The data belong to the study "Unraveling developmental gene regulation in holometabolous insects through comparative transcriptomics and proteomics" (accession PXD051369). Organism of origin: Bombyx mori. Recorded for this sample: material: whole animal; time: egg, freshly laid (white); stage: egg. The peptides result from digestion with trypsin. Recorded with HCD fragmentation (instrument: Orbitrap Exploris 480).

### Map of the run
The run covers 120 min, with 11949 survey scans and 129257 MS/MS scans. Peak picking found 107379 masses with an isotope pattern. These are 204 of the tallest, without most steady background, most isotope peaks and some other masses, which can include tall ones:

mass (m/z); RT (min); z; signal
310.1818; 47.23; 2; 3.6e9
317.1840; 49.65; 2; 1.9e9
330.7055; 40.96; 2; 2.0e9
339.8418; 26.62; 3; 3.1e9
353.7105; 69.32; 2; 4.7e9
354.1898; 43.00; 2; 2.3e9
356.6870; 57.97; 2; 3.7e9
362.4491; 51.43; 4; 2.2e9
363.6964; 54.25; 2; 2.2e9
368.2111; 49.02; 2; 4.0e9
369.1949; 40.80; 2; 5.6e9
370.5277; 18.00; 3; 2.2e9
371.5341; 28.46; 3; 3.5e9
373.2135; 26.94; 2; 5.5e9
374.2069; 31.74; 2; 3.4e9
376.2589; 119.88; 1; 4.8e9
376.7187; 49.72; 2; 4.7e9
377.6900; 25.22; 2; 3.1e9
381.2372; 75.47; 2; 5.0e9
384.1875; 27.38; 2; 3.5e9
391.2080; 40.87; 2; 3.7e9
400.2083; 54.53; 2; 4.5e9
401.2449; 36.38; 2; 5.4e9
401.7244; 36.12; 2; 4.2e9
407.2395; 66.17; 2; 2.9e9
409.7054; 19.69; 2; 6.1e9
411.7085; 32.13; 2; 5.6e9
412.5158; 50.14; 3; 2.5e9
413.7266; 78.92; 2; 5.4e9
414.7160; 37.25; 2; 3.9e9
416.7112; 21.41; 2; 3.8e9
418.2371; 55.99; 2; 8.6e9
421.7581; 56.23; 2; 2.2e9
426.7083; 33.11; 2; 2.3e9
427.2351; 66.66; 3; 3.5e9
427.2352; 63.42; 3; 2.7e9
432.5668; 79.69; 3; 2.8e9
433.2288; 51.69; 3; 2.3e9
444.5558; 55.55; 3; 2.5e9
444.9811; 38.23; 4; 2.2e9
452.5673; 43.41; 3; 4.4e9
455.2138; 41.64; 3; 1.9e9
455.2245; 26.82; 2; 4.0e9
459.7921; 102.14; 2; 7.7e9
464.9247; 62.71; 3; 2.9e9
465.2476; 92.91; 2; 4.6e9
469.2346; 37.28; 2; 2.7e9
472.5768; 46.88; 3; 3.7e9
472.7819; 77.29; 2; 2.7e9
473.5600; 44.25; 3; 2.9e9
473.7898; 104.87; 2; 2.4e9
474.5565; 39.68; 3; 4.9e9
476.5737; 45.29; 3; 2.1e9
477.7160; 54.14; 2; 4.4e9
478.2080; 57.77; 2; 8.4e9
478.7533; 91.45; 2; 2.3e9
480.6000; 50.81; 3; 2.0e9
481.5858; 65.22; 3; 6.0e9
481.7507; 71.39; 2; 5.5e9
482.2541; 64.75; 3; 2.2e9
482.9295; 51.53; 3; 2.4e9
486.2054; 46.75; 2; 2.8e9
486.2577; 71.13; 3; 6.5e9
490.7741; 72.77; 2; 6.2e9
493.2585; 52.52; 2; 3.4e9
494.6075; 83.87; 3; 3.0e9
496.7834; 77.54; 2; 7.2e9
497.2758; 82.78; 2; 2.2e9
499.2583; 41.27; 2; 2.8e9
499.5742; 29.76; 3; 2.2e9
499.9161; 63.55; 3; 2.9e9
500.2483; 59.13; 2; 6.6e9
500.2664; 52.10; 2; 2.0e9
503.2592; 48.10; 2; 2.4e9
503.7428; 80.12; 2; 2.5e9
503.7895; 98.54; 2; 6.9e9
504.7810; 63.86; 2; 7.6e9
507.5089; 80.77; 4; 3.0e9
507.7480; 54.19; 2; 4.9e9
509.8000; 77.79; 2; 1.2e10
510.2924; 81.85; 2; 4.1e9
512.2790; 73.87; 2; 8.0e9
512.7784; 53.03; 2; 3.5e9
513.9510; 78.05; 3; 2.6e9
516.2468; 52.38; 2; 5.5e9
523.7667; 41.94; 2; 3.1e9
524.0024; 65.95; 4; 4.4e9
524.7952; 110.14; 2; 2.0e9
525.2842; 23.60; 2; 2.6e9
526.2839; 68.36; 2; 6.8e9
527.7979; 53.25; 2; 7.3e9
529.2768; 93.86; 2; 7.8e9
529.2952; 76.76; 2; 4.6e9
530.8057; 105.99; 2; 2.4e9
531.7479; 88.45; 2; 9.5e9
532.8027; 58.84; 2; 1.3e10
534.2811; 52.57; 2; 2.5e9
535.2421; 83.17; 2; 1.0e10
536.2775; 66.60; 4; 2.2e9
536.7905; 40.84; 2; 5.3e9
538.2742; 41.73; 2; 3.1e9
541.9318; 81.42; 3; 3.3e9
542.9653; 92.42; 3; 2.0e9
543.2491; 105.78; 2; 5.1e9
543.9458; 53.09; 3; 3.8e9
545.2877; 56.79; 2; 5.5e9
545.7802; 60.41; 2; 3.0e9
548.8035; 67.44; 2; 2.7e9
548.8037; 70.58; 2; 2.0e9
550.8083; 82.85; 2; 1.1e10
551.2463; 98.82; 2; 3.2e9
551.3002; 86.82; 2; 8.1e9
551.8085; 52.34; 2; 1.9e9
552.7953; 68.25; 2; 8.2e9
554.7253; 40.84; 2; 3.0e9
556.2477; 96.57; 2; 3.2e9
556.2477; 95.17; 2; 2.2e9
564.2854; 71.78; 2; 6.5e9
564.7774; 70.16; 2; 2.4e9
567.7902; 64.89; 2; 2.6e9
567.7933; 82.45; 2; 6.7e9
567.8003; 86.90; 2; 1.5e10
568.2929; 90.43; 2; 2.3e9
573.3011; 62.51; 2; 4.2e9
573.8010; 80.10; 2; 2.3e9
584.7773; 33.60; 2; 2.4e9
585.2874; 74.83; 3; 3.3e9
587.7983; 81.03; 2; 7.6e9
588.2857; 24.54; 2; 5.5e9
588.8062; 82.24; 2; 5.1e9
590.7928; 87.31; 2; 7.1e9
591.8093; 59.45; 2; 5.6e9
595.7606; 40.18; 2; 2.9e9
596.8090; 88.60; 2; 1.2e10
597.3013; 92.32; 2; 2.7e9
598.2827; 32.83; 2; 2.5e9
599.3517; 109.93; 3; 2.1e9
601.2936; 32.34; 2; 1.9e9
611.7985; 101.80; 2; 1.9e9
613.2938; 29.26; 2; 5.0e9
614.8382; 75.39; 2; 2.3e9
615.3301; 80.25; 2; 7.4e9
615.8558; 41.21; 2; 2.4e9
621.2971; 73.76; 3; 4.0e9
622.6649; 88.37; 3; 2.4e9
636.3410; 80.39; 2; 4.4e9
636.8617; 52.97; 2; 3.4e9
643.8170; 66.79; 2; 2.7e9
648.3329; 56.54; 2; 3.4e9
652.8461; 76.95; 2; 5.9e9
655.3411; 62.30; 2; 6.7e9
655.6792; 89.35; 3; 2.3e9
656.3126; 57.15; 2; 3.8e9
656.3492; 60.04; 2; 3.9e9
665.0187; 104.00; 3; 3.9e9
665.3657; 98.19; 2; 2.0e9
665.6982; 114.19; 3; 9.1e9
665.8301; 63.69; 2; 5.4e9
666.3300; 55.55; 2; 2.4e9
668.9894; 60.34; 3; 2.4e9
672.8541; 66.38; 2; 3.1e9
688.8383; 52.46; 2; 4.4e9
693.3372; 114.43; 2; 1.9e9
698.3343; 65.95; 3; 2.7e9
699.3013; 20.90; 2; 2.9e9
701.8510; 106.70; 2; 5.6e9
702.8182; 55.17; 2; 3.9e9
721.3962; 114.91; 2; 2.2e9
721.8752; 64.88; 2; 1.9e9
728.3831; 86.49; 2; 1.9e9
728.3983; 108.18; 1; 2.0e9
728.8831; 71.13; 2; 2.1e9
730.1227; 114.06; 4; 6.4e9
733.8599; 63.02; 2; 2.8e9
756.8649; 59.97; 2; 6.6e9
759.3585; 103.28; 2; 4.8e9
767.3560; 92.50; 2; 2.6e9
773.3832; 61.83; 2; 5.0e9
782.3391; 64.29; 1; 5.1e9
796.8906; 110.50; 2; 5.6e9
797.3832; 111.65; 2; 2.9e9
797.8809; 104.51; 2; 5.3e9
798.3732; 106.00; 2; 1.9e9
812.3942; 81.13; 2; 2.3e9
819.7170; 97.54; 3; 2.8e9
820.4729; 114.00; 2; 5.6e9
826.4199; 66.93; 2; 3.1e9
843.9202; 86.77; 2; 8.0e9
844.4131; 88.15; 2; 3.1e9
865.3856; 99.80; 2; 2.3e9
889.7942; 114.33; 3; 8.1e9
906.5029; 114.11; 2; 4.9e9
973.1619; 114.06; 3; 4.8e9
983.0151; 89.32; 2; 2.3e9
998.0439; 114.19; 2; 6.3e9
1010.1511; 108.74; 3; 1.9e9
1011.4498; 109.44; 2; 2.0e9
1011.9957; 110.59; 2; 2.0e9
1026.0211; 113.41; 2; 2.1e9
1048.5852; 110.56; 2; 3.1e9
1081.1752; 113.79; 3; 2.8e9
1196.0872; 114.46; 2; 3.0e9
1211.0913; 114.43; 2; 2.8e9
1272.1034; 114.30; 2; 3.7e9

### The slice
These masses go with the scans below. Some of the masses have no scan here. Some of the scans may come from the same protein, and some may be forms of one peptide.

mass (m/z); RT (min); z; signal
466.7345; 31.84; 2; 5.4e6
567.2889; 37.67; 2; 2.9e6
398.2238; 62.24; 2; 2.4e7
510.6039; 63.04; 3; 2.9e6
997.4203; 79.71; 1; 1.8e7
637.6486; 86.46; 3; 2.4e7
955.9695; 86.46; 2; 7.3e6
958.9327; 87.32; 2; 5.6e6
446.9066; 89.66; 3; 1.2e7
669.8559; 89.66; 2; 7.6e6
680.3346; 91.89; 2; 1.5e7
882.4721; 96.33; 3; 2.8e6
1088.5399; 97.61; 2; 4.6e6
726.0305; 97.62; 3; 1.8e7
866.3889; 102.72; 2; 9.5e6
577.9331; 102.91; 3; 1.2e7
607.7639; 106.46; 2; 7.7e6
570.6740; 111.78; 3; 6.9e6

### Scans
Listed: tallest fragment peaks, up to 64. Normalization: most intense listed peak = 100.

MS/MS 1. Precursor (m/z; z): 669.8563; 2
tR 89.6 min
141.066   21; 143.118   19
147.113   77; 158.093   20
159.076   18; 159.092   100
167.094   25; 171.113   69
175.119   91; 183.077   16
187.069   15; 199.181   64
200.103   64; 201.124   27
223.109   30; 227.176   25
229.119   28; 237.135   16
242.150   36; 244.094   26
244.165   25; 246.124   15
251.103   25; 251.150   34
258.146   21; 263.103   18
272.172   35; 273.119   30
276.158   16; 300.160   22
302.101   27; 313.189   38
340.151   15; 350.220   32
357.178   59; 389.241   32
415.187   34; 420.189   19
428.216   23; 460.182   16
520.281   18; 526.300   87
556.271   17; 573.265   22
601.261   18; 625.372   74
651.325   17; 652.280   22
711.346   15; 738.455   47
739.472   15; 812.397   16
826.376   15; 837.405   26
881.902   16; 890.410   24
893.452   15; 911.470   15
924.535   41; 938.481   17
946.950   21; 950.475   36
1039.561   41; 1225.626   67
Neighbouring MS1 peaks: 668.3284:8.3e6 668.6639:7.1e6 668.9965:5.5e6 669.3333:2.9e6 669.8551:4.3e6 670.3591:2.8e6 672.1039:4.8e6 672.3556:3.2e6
Peak identities:
147.113	y1
276.158	y2
389.241	y3
526.300	y4
625.372	y5
313.189	y5 2+
738.455	y6
924.535	y7
1039.561	y8
520.281	y8 2+
1225.626	y10
171.113	b2
300.160	b3
415.187	b4
601.261	b5
950.475	b8
258.146	y2-H2O
143.118	a2
573.265	a5
237.135	VH internal
251.150	HL internal
302.101	GED internal
350.220	IVH internal
159.092	imm. W
Proposed peptide: IGEDWIVHLEK
ID confidence: 99%
Source protein: Alpha-1,4 glucan phosphorylase (100144545, B2CMB5)

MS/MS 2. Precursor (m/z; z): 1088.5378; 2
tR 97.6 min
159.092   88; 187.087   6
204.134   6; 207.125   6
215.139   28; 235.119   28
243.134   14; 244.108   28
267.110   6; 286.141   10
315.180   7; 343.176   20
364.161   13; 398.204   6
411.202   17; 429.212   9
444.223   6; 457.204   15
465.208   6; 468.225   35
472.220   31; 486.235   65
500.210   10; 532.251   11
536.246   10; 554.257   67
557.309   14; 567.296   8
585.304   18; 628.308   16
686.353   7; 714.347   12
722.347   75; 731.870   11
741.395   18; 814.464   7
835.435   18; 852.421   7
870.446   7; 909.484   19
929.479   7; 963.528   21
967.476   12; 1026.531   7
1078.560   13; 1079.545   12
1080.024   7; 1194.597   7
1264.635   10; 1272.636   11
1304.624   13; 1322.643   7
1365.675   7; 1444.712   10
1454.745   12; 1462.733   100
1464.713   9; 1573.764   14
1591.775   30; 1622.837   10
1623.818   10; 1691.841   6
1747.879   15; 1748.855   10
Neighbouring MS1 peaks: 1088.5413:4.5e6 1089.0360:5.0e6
Peak identities:
457.204	y4
554.257	y5
722.347	y7
835.435	y8
963.528	y9
1078.560	y10
1264.635	y11
1365.675	y12
1462.733	y13
731.870	y13 2+
1591.775	y14
1747.879	y16
967.476	y17 2+
243.134	b2
429.212	b3
486.235	b4
585.304	b5
714.347	b6
1454.745	b12
1622.837	b14
536.246	y5-H2O
1444.712	y13-H2O
1573.764	y14-H2O
411.202	b3-H2O
468.225	b4-H2O
567.296	b5-H2O
215.139	a2
557.309	a5
686.353	a6
1080.024	precursor-NH3 2+
207.125	PH-CO internal
235.119	PH internal
244.108	WG internal
267.110	HE internal
286.141	GVE internal
343.176	WGV internal
364.161	PHE internal
465.208	PHET internal
472.220	WGVE internal
532.251	PAPHE internal
628.308	PTWDK internal
741.395	PTWDKL internal
159.092	imm. W
Proposed peptide: EIWGVEPTWDKLPAPHETA
ID confidence: 99%
Source protein: Alpha-1,4 glucan phosphorylase (100144545, B2CMB5)

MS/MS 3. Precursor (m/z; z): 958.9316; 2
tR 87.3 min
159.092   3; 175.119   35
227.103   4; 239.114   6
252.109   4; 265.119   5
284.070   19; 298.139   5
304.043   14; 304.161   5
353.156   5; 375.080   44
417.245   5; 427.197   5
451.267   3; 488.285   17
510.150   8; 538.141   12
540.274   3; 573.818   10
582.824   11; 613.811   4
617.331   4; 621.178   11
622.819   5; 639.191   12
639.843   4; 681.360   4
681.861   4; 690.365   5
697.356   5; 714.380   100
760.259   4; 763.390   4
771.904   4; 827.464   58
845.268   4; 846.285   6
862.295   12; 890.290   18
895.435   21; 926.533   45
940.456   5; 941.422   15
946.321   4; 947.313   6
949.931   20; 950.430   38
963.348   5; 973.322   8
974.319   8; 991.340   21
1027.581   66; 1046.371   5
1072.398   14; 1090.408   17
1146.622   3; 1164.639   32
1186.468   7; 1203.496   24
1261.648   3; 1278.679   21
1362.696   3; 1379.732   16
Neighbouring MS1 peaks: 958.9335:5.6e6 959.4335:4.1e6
Peak identities:
175.119	y1
304.161	y2
417.245	y3
488.285	y4
617.331	y5
714.380	y6
827.464	y7
926.533	y8
1027.581	y9
1164.639	y10
582.824	y10 2+
1278.679	y11
639.843	y11 2+
1379.732	y12
690.365	y12 2+
771.904	y13 2+
304.043	b2
375.080	b3
538.141	b4
639.191	b5
890.290	b7
991.340	b8
1090.408	b9
1203.496	b10
697.356	y6-NH3
1146.622	y10-H2O
573.818	y10-H2O 2+
1261.648	y11-NH3
1362.696	y12-NH3
681.360	y12-H2O 2+
681.861	y12-NH3 2+
763.390	y13-NH3 2+
621.178	b5-H2O
973.322	b8-H2O
974.319	b8-NH3
1072.398	b9-H2O
1186.468	b10-NH3
510.150	a4
862.295	a7
963.348	a8
949.931	precursor-H2O 2+
950.430	precursor-NH3 2+
227.103	PE internal
239.114	HT internal
252.109	NH internal
265.119	YT internal
298.139	PEA internal
353.156	TNH internal
451.267	HTVL internal
Proposed peptide: C(+39.99)C(+57.02)AYTNHTVLPEALER
ID confidence: 90%
Source protein: Alpha-1,4 glucan phosphorylase (100144545, B2CMB5)

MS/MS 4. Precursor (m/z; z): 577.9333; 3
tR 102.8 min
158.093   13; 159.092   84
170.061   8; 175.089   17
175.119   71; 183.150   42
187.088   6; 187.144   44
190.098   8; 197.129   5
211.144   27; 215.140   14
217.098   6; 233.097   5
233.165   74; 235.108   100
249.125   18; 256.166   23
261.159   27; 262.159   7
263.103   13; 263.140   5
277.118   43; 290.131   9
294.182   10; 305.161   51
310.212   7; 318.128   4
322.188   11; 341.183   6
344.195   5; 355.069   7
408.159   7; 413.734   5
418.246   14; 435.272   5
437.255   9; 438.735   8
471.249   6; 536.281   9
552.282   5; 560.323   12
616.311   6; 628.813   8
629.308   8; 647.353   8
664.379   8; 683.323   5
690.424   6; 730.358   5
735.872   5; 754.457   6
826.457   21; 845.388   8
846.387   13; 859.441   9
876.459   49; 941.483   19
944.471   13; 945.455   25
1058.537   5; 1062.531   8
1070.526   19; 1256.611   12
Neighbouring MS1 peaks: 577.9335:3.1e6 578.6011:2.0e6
Peak identities:
261.159	y2
536.281	y4
664.379	y5
876.459	y7
438.735	y7 2+
1062.531	y8
263.103	b2
647.353	y5-NH3
859.441	y7-NH3
235.108	a2
341.183	PDK internal
408.159	FEM internal
616.311	PDKFQ internal
730.358	PDKFQN internal
159.092	imm. W
Proposed peptide: DFFEMWPDKFQNK
ID confidence: 99%
Source protein: Alpha-1,4 glucan phosphorylase (100144545, B2CMB5)
Probable co-eluting peptide: FITLWEDNRVYFK (3+), giving y2 294.182, y6 826.457, y7 941.483, y8 1070.526, y9 1256.611

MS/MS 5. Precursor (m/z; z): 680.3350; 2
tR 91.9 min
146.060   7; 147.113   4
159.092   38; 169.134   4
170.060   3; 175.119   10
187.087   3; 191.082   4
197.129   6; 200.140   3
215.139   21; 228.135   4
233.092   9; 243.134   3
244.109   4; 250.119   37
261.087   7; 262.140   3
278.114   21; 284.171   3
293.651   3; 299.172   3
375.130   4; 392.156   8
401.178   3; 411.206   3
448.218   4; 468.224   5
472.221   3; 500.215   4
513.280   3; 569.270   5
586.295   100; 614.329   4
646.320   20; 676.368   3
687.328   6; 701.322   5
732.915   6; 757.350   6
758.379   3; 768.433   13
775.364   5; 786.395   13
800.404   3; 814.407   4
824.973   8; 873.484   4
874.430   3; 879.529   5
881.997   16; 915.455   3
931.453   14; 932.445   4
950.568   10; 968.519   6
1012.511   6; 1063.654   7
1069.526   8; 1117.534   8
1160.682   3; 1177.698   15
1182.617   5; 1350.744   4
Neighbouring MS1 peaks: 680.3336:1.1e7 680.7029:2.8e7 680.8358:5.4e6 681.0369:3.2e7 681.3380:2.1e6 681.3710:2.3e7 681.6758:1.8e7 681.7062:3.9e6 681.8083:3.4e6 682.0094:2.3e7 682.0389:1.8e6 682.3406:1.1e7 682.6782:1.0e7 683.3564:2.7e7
Against scan 2, this peptide measures about 816.41 Da lighter. The peaks in common include that scan's b2. Shifted by that mass: scan 2's y11 to 448.218 (y3 here), y13 to 646.320 (y5 here), y14 to 775.364 (y6 here), y16 to 931.453 (y8 here).
Peak identities:
147.113	y1
262.140	y2
448.218	y3
646.320	y5
775.364	y6
874.430	y7
931.453	y8
1117.534	y9
243.134	b2
757.350	y6-H2O
411.206	b3-H2O
468.224	b4-H2O
215.139	a2
472.221	WGVE internal
500.215	PTWD internal
159.092	imm. W
Proposed peptide: EIWGVEPTWDK
ID confidence: 99%
Source protein: Alpha-1,4 glucan phosphorylase (100144545, B2CMB5)

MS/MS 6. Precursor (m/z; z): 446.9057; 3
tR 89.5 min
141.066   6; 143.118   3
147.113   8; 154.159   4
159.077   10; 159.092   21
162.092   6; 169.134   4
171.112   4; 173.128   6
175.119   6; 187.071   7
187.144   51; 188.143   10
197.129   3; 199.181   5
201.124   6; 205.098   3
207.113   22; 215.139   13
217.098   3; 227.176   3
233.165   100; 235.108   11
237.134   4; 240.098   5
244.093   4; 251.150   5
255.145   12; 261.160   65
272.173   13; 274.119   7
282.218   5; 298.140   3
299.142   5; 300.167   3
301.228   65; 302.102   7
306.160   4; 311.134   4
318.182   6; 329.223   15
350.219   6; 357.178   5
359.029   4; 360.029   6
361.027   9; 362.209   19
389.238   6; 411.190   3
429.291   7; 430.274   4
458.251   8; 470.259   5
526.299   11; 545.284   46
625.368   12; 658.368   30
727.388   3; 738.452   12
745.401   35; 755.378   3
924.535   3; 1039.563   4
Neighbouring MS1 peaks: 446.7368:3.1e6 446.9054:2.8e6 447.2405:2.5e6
Same neutral mass as scan 1, at another charge and at about the same time. Shared peaks include that scan's b2, y1, y3, y4, y5, y6, y7 and y8.
Peak identities:
147.113	y1
389.238	y3
526.299	y4
625.368	y5
738.452	y6
924.535	y7
1039.563	y8
171.112	b2
143.118	a2
159.092	imm. W
Proposed peptide: IGEDWIVHLEK
ID confidence: 90%
Source protein: Alpha-1,4 glucan phosphorylase (100144545, B2CMB5)
Probable co-eluting peptide: FSISWPR (2+), giving y1 175.119, b2 235.108, y2 272.173, y3 458.251, y4 545.284, y5 658.368, y6 745.401

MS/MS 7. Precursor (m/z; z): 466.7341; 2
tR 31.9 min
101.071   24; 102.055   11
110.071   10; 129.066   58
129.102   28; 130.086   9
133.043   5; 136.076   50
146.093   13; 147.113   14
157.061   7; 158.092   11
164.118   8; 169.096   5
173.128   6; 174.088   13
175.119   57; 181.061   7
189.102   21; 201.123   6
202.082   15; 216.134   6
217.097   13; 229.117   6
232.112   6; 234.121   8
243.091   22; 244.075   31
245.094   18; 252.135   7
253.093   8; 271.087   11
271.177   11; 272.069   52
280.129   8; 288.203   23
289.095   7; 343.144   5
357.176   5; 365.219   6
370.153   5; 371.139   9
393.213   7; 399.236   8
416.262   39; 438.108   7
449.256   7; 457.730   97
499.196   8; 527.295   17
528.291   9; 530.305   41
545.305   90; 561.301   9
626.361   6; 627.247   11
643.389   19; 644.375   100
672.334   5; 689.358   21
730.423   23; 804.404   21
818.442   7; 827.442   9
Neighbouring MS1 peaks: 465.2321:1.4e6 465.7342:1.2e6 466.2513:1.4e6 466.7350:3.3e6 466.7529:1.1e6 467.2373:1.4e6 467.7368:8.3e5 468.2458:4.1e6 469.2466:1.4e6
Peak identities:
175.119	y1
288.203	y2
416.262	y3
545.305	y4
644.375	y5
804.404	y6
289.095	b2
158.092	y1-NH3
271.177	y2-NH3
399.236	y3-NH3
527.295	y4-H2O
626.361	y5-H2O
271.087	b2-H2O
272.069	b2-NH3
370.153	b3-H2O
371.139	b3-NH3
499.196	b4-H2O
101.071	a1
457.730	precursor-H2O 2+
201.123	VE-CO internal
229.117	VE internal
357.176	VEQ internal
102.055	imm. E
133.043	imm. C(cam)
Proposed peptide: QC(+57.02)VEQIR
ID confidence: 99%
Source protein: Alpha-1,4 glucan phosphorylase (100144545, B2CMB5)

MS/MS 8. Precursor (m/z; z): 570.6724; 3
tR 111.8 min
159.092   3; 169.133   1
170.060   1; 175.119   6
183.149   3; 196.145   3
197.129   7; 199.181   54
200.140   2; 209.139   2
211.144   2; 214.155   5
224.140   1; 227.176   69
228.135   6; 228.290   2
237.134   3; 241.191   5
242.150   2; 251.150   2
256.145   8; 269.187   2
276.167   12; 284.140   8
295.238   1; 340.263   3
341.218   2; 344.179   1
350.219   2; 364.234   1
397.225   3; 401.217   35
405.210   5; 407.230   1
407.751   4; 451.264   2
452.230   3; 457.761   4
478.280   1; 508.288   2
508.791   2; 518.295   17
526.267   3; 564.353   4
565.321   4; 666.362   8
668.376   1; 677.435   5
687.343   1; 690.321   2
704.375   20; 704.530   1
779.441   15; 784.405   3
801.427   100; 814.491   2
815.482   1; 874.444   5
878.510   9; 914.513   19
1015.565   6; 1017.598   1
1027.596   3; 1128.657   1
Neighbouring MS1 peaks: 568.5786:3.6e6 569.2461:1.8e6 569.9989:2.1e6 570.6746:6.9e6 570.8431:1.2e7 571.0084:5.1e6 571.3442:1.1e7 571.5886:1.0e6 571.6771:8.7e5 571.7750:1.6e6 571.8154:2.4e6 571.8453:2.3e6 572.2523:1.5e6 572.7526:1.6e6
Peak identities:
175.119	y1
452.230	y3
666.362	y5
779.441	y6
878.510	y7
1015.565	y8
508.288	y8 2+
1128.657	y9
242.150	b2
224.140	b2-H2O
451.264	b4-H2O
564.353	b5-H2O
677.435	b6-H2O
814.491	b7-H2O
815.482	b7-NH3
407.751	b7-H2O 2+
214.155	a2
508.791	y8 2+ isotope
Proposed peptide: QLLNILHVITLYNR
ID confidence: 90%
Source protein: Alpha-1,4 glucan phosphorylase (100144545, B2CMB5)
Probable co-eluting peptide: LLLPWLETR (2+), giving b2 227.176, y2 276.167, b3 340.263, y3 405.210, y4 518.295, y5 704.375, y6 801.427, y7 914.513, y8 1027.596

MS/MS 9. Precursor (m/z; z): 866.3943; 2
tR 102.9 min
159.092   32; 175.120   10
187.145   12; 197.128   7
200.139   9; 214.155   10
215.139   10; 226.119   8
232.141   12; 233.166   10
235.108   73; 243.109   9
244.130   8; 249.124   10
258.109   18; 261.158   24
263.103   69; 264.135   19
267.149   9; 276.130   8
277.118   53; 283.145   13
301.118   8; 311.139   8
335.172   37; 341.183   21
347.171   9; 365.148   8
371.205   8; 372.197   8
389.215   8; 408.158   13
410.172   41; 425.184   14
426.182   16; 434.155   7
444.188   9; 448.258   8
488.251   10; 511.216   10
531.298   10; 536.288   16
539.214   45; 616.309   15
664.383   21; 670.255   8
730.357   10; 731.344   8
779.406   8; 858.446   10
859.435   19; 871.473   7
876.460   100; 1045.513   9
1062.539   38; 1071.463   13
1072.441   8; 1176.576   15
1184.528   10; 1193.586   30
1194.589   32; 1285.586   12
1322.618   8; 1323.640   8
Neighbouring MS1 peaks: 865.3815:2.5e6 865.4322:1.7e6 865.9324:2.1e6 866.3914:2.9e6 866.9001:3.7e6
The same neutral mass as scan 4, at another charge and at about the same time. Recurring here: scan 4's b2, y2, y4, y5, y7 and y8.
Peak identities:
261.158	y2
389.215	y3
536.288	y4
664.383	y5
779.406	y6
876.460	y7
1062.539	y8
1193.586	y9
1322.618	y10
263.103	b2
410.172	b3
539.214	b4
670.255	b5
244.130	y2-NH3
371.205	y3-H2O
858.446	y7-H2O
859.435	y7-NH3
1045.513	y8-NH3
235.108	a2
511.216	a4
243.109	QN internal
249.124	FE-CO internal
277.118	FE internal
341.183	PDK internal
408.158	FEM internal
488.251	PDKF internal
616.309	PDKFQ internal
730.357	PDKFQN internal
159.092	imm. W
1194.589	y9 isotope
Proposed peptide: DFFEMWPDKFQNK
ID confidence: 99%
Source protein: Alpha-1,4 glucan phosphorylase (100144545, B2CMB5)

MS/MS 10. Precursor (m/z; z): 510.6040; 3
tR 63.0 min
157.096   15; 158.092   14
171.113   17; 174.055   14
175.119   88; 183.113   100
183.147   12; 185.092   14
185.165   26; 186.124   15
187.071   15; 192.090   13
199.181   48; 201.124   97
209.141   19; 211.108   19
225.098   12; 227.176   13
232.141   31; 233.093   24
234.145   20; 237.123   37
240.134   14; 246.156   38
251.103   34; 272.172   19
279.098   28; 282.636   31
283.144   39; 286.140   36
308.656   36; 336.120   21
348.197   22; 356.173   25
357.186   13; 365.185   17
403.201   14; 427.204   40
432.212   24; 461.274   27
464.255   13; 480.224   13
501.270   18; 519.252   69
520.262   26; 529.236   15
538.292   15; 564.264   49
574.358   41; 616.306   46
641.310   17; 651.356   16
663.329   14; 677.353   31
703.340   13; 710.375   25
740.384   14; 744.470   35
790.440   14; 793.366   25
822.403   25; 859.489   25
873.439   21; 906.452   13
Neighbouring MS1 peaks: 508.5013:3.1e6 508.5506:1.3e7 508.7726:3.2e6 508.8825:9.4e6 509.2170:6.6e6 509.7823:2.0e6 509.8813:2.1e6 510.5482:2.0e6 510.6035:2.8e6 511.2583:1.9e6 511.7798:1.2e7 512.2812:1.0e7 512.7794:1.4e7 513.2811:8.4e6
Peak identities:
175.119	y1
427.204	y3
564.264	y4
282.636	y4 2+
677.353	y5
790.440	y6
538.292	y9 2+
356.173	b3
641.310	b6
740.384	b7
158.092	y1-NH3
Proposed peptide: FAHVADVLLHHDR
ID confidence: 99%
Source protein: Alpha-1,4 glucan phosphorylase (100144545, B2CMB5)

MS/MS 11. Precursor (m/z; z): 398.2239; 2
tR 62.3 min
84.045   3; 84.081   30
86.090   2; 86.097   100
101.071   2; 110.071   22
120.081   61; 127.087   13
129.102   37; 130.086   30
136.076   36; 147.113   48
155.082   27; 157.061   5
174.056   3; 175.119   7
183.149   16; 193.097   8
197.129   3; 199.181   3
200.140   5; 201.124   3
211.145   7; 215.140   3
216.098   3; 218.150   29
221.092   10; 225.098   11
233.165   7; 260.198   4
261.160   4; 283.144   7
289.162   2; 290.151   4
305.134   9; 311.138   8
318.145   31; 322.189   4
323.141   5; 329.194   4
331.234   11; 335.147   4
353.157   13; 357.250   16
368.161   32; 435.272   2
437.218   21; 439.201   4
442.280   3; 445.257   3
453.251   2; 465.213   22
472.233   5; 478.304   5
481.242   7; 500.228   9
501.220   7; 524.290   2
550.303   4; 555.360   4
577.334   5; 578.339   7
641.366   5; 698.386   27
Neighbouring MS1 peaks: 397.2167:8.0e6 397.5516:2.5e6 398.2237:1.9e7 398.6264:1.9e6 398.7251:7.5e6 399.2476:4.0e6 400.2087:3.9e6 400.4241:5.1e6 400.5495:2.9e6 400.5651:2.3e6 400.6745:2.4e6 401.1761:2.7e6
Peak identities:
147.113	y1
218.150	y2
331.234	y3
478.304	y4
641.366	y5
698.386	y6
155.082	b2
318.145	b3
465.213	b4
129.102	y1-H2O
130.086	y1-NH3
200.140	y2-H2O
201.124	y2-NH3
127.087	a2
290.151	a3
437.218	a4
193.097	GY-CO internal
221.092	GY internal
233.165	FI-CO internal
261.160	FI internal
283.144	YF-CO internal
311.138	YF internal
368.161	GYF internal
481.242	GYFI internal
84.081	imm. K-NH3
86.097	imm. L/I
120.081	imm. F
136.076	imm. Y
Proposed peptide: PGYFIAK
ID confidence: 99%
Source protein: Alpha-1,4 glucan phosphorylase (100144545, B2CMB5)

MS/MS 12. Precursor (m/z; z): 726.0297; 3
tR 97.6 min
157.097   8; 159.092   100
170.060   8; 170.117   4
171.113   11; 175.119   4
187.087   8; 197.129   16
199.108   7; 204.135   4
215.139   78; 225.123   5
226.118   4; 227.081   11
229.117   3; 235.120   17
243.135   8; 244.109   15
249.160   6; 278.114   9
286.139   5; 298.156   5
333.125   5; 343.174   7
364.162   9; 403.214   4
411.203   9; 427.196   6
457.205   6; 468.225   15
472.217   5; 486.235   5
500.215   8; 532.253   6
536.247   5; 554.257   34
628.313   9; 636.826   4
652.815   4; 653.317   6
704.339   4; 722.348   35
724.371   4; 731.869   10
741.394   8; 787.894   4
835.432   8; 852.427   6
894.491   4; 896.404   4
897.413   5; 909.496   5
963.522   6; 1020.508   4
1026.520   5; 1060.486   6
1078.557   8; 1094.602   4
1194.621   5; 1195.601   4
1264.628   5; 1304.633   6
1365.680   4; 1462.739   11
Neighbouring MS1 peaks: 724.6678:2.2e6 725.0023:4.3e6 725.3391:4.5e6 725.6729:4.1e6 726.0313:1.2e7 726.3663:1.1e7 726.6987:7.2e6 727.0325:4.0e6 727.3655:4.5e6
The same neutral mass as scan 2, at another charge and at about the same time. Recurring here: scan 2's y7, y8, y9, y10, y11, y12, y13 and y13 2+.
Peak identities:
457.205	y4
554.257	y5
722.348	y7
835.432	y8
963.522	y9
1078.557	y10
1264.628	y11
1365.680	y12
1462.739	y13
731.869	y13 2+
243.135	b2
486.235	b4
536.247	y5-H2O
704.339	y7-H2O
225.123	b2-H2O
411.203	b3-H2O
468.225	b4-H2O
215.139	a2
157.097	GV internal
171.113	PT-CO internal
199.108	PT internal
229.117	VE internal
235.120	PH internal
244.109	WG internal
286.139	GVE internal
364.162	PHE internal
472.217	WGVE internal
500.215	PTWD internal
532.253	PAPHE internal
628.313	PTWDK internal
741.394	PTWDKL internal
159.092	imm. W
Proposed peptide: EIWGVEPTWDKLPAPHETA
ID confidence: 99%
Source protein: Alpha-1,4 glucan phosphorylase (100144545, B2CMB5)

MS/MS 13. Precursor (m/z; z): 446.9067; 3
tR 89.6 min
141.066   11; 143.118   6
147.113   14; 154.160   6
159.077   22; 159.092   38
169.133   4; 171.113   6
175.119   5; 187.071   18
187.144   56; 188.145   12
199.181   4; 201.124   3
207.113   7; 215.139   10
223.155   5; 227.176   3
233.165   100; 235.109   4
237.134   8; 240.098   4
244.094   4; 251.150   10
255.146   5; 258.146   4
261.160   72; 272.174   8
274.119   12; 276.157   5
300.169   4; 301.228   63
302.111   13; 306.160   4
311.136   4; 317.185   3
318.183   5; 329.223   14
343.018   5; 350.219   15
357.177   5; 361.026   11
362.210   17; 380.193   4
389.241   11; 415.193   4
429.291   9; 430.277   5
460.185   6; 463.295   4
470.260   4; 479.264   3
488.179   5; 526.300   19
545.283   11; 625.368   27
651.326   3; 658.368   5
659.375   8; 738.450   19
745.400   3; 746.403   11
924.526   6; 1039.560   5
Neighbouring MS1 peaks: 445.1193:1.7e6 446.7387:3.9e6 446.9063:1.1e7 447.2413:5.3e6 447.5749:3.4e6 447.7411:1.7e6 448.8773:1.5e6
Same neutral mass as scan 1, in a different charge state and at about the same time. Shared peaks include scan 1's y1, y2, y3, y4, y5, y6, y7 and y8.
Peak identities:
147.113	y1
276.157	y2
389.241	y3
526.300	y4
625.368	y5
738.450	y6
924.526	y7
1039.560	y8
171.113	b2
258.146	y2-H2O
143.118	a2
159.092	imm. W
Proposed peptide: IGEDWIVHLEK
ID confidence: 99%
Source protein: Alpha-1,4 glucan phosphorylase (100144545, B2CMB5)

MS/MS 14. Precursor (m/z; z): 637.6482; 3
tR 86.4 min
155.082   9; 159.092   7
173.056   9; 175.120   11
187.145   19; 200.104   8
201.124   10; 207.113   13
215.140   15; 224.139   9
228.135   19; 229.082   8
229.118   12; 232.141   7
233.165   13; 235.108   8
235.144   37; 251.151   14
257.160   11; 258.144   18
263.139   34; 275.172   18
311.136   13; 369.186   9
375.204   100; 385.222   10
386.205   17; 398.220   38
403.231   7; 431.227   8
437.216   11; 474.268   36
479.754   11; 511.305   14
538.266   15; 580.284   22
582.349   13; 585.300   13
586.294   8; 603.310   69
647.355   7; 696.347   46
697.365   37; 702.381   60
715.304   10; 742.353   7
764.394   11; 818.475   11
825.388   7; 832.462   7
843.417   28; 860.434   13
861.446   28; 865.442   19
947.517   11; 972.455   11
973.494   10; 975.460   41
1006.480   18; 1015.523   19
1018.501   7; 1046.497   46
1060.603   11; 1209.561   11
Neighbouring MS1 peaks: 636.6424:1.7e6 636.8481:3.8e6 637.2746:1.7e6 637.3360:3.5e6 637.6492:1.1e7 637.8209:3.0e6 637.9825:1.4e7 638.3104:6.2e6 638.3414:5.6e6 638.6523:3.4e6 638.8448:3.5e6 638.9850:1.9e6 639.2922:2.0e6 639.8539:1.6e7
Peak identities:
275.172	y2
403.231	y3
474.268	y4
603.310	y5
702.381	y6
865.442	y7
398.220	b3
511.305	b4
697.365	b6
860.434	b7
975.460	b8
1046.497	b9
1209.561	b10
257.160	y2-H2O
258.144	y2-NH3
385.222	y3-H2O
386.205	y3-NH3
585.300	y5-H2O
233.165	a2
1018.501	a9
200.104	AQ internal
201.124	VE-CO internal
207.113	AY-CO internal
229.118	VE internal
235.108	AY internal
235.144	YV-CO internal
251.151	LH internal
263.139	YV internal
437.216	HLAD internal
Proposed peptide: FLHLADYDAYVEAQQK
ID confidence: 99%
Source protein: Alpha-1,4 glucan phosphorylase (100144545, B2CMB5)

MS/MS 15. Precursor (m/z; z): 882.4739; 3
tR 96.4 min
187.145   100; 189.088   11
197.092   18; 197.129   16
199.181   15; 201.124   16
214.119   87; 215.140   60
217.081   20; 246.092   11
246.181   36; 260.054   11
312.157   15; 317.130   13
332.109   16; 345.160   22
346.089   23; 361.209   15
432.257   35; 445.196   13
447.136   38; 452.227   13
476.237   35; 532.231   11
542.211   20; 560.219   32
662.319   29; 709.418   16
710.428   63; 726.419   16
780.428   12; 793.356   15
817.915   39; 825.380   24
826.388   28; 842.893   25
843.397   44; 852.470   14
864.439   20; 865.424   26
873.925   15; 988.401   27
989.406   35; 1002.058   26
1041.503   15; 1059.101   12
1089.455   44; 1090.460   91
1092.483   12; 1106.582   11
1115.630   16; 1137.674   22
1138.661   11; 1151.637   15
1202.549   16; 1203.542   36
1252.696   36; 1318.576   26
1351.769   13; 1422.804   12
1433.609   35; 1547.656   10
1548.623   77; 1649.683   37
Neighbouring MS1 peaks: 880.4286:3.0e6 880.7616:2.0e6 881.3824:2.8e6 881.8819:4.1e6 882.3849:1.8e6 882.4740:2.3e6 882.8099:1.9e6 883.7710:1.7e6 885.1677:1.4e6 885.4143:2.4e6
Peak identities:
187.145	y3 2+
726.419	y6
1137.674	y11
1252.696	y12
1351.769	y13
1422.804	y14
780.428	y15 2+
852.470	y17 2+
1002.058	y20 2+
1115.630	y22 2+
214.119	b2
345.160	b3
197.092	b2-NH3
317.130	NMA internal
Proposed peptide: VNMANLSIVGSHAVN(+0.98)GVAAIHSEILK
ID confidence: 85%
Source protein: Alpha-1,4 glucan phosphorylase (100144545, B2CMB5)

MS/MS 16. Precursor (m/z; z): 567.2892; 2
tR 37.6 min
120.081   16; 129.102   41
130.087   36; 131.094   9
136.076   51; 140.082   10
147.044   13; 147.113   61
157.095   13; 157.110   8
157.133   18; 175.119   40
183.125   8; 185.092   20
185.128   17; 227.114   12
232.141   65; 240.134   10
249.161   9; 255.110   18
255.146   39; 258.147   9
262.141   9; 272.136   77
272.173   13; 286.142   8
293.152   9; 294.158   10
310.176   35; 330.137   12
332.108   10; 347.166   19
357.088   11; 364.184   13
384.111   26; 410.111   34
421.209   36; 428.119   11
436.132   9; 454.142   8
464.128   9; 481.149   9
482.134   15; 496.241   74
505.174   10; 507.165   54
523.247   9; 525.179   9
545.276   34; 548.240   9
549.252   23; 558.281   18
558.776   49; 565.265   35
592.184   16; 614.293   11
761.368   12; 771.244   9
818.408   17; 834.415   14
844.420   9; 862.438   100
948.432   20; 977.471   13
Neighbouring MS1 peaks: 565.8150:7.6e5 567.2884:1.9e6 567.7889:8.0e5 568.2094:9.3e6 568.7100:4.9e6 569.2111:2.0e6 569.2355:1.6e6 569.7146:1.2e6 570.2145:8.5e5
Peak identities:
175.119	y1
272.173	y2
862.438	y8
977.471	y9
272.136	b2
614.293	b6
761.368	b7
157.110	y1-H2O
255.146	y2-NH3
255.110	b2-NH3
558.281	precursor-H2O 2+
558.776	precursor-NH3 2+
120.081	imm. F
Proposed peptide: RDPSASFTPR
ID confidence: 99%
Source protein: Alpha-1,4 glucan phosphorylase (100144545, B2CMB5)

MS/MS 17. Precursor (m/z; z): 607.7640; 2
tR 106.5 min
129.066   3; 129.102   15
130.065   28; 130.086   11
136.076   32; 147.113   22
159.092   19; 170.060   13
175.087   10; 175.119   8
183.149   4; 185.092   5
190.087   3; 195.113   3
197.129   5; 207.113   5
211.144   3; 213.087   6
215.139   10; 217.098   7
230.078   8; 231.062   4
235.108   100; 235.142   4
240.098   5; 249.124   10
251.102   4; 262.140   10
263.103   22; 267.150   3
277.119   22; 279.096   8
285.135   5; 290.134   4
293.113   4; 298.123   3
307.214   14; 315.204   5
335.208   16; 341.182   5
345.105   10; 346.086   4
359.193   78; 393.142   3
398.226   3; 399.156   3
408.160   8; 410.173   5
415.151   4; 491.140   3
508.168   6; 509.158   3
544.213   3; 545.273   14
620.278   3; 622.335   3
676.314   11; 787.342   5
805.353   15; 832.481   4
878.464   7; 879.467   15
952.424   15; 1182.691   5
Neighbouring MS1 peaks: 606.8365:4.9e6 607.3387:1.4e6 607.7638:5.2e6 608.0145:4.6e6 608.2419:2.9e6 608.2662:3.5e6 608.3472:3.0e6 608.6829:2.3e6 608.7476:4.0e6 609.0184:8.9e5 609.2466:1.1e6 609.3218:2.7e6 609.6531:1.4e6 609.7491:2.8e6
Relative to scan 9, this peptide measures about 517.26 Da lighter. Recurring here: that scan's b2 and b3. Shifted by that mass: that scan's y6 to 262.140 (y2 here), y7 to 359.193 (y3 here), y8 to 545.273 (y4 here), y9 to 676.314 (y5 here), y10 to 805.353 (y6 here).
Peak identities:
147.113	y1
262.140	y2
359.193	y3
545.273	y4
676.314	y5
805.353	y6
952.424	y7
263.103	b2
410.173	b3
129.102	y1-H2O
130.086	y1-NH3
341.182	y3-H2O
787.342	y6-H2O
235.108	a2
185.092	PD-CO internal
213.087	PD internal
249.124	FE-CO internal
277.119	FE internal
408.160	FEM internal
159.092	imm. W
Proposed peptide: DFFEMWPDK
ID confidence: 99%
Source protein: Alpha-1,4 glucan phosphorylase (100144545, B2CMB5)

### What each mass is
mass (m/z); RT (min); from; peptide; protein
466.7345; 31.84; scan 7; QC(+57.02)VEQIR; Alpha-1,4 glucan phosphorylase (B2CMB5)
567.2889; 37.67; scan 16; RDPSASFTPR; Alpha-1,4 glucan phosphorylase (B2CMB5)
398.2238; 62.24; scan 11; PGYFIAK; Alpha-1,4 glucan phosphorylase (B2CMB5)
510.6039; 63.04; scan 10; FAHVADVLLHHDR; Alpha-1,4 glucan phosphorylase (B2CMB5)
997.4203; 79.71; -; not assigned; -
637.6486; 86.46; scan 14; FLHLADYDAYVEAQQK; Alpha-1,4 glucan phosphorylase (B2CMB5)
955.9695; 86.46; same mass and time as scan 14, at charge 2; FLHLADYDAYVEAQQK; Alpha-1,4 glucan phosphorylase (B2CMB5)
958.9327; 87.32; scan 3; C(+39.99)C(+57.02)AYTNHTVLPEALER; Alpha-1,4 glucan phosphorylase (B2CMB5)
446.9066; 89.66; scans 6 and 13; IGEDWIVHLEK; Alpha-1,4 glucan phosphorylase (B2CMB5)
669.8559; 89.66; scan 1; IGEDWIVHLEK; Alpha-1,4 glucan phosphorylase (B2CMB5)
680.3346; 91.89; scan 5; EIWGVEPTWDK; Alpha-1,4 glucan phosphorylase (B2CMB5)
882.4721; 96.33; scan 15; VNMANLSIVGSHAVN(+0.98)GVAAIHSEILK; Alpha-1,4 glucan phosphorylase (B2CMB5)
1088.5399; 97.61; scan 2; EIWGVEPTWDKLPAPHETA; Alpha-1,4 glucan phosphorylase (B2CMB5)
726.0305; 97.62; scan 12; EIWGVEPTWDKLPAPHETA; Alpha-1,4 glucan phosphorylase (B2CMB5)
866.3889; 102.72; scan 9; DFFEMWPDKFQNK; Alpha-1,4 glucan phosphorylase (B2CMB5)
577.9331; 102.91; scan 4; DFFEMWPDKFQNK; Alpha-1,4 glucan phosphorylase (B2CMB5)
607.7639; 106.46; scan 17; DFFEMWPDK; Alpha-1,4 glucan phosphorylase (B2CMB5)
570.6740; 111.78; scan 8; QLLNILHVITLYNR; Alpha-1,4 glucan phosphorylase (B2CMB5)

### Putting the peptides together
- Scans 1, 2, 3, 4, 5, 6, 7, 8, 9, 10, 11, 12, 13, 14, 15, 16 and 17: 13 peptides of Alpha-1,4 glucan phosphorylase (100144545, B2CMB5). These scans cover residues 371-386, 439-464, 470-482, 507-517, 576-589, 592-601, 611-617, 740-746, 758-786 and 823-841 of its 841 residues.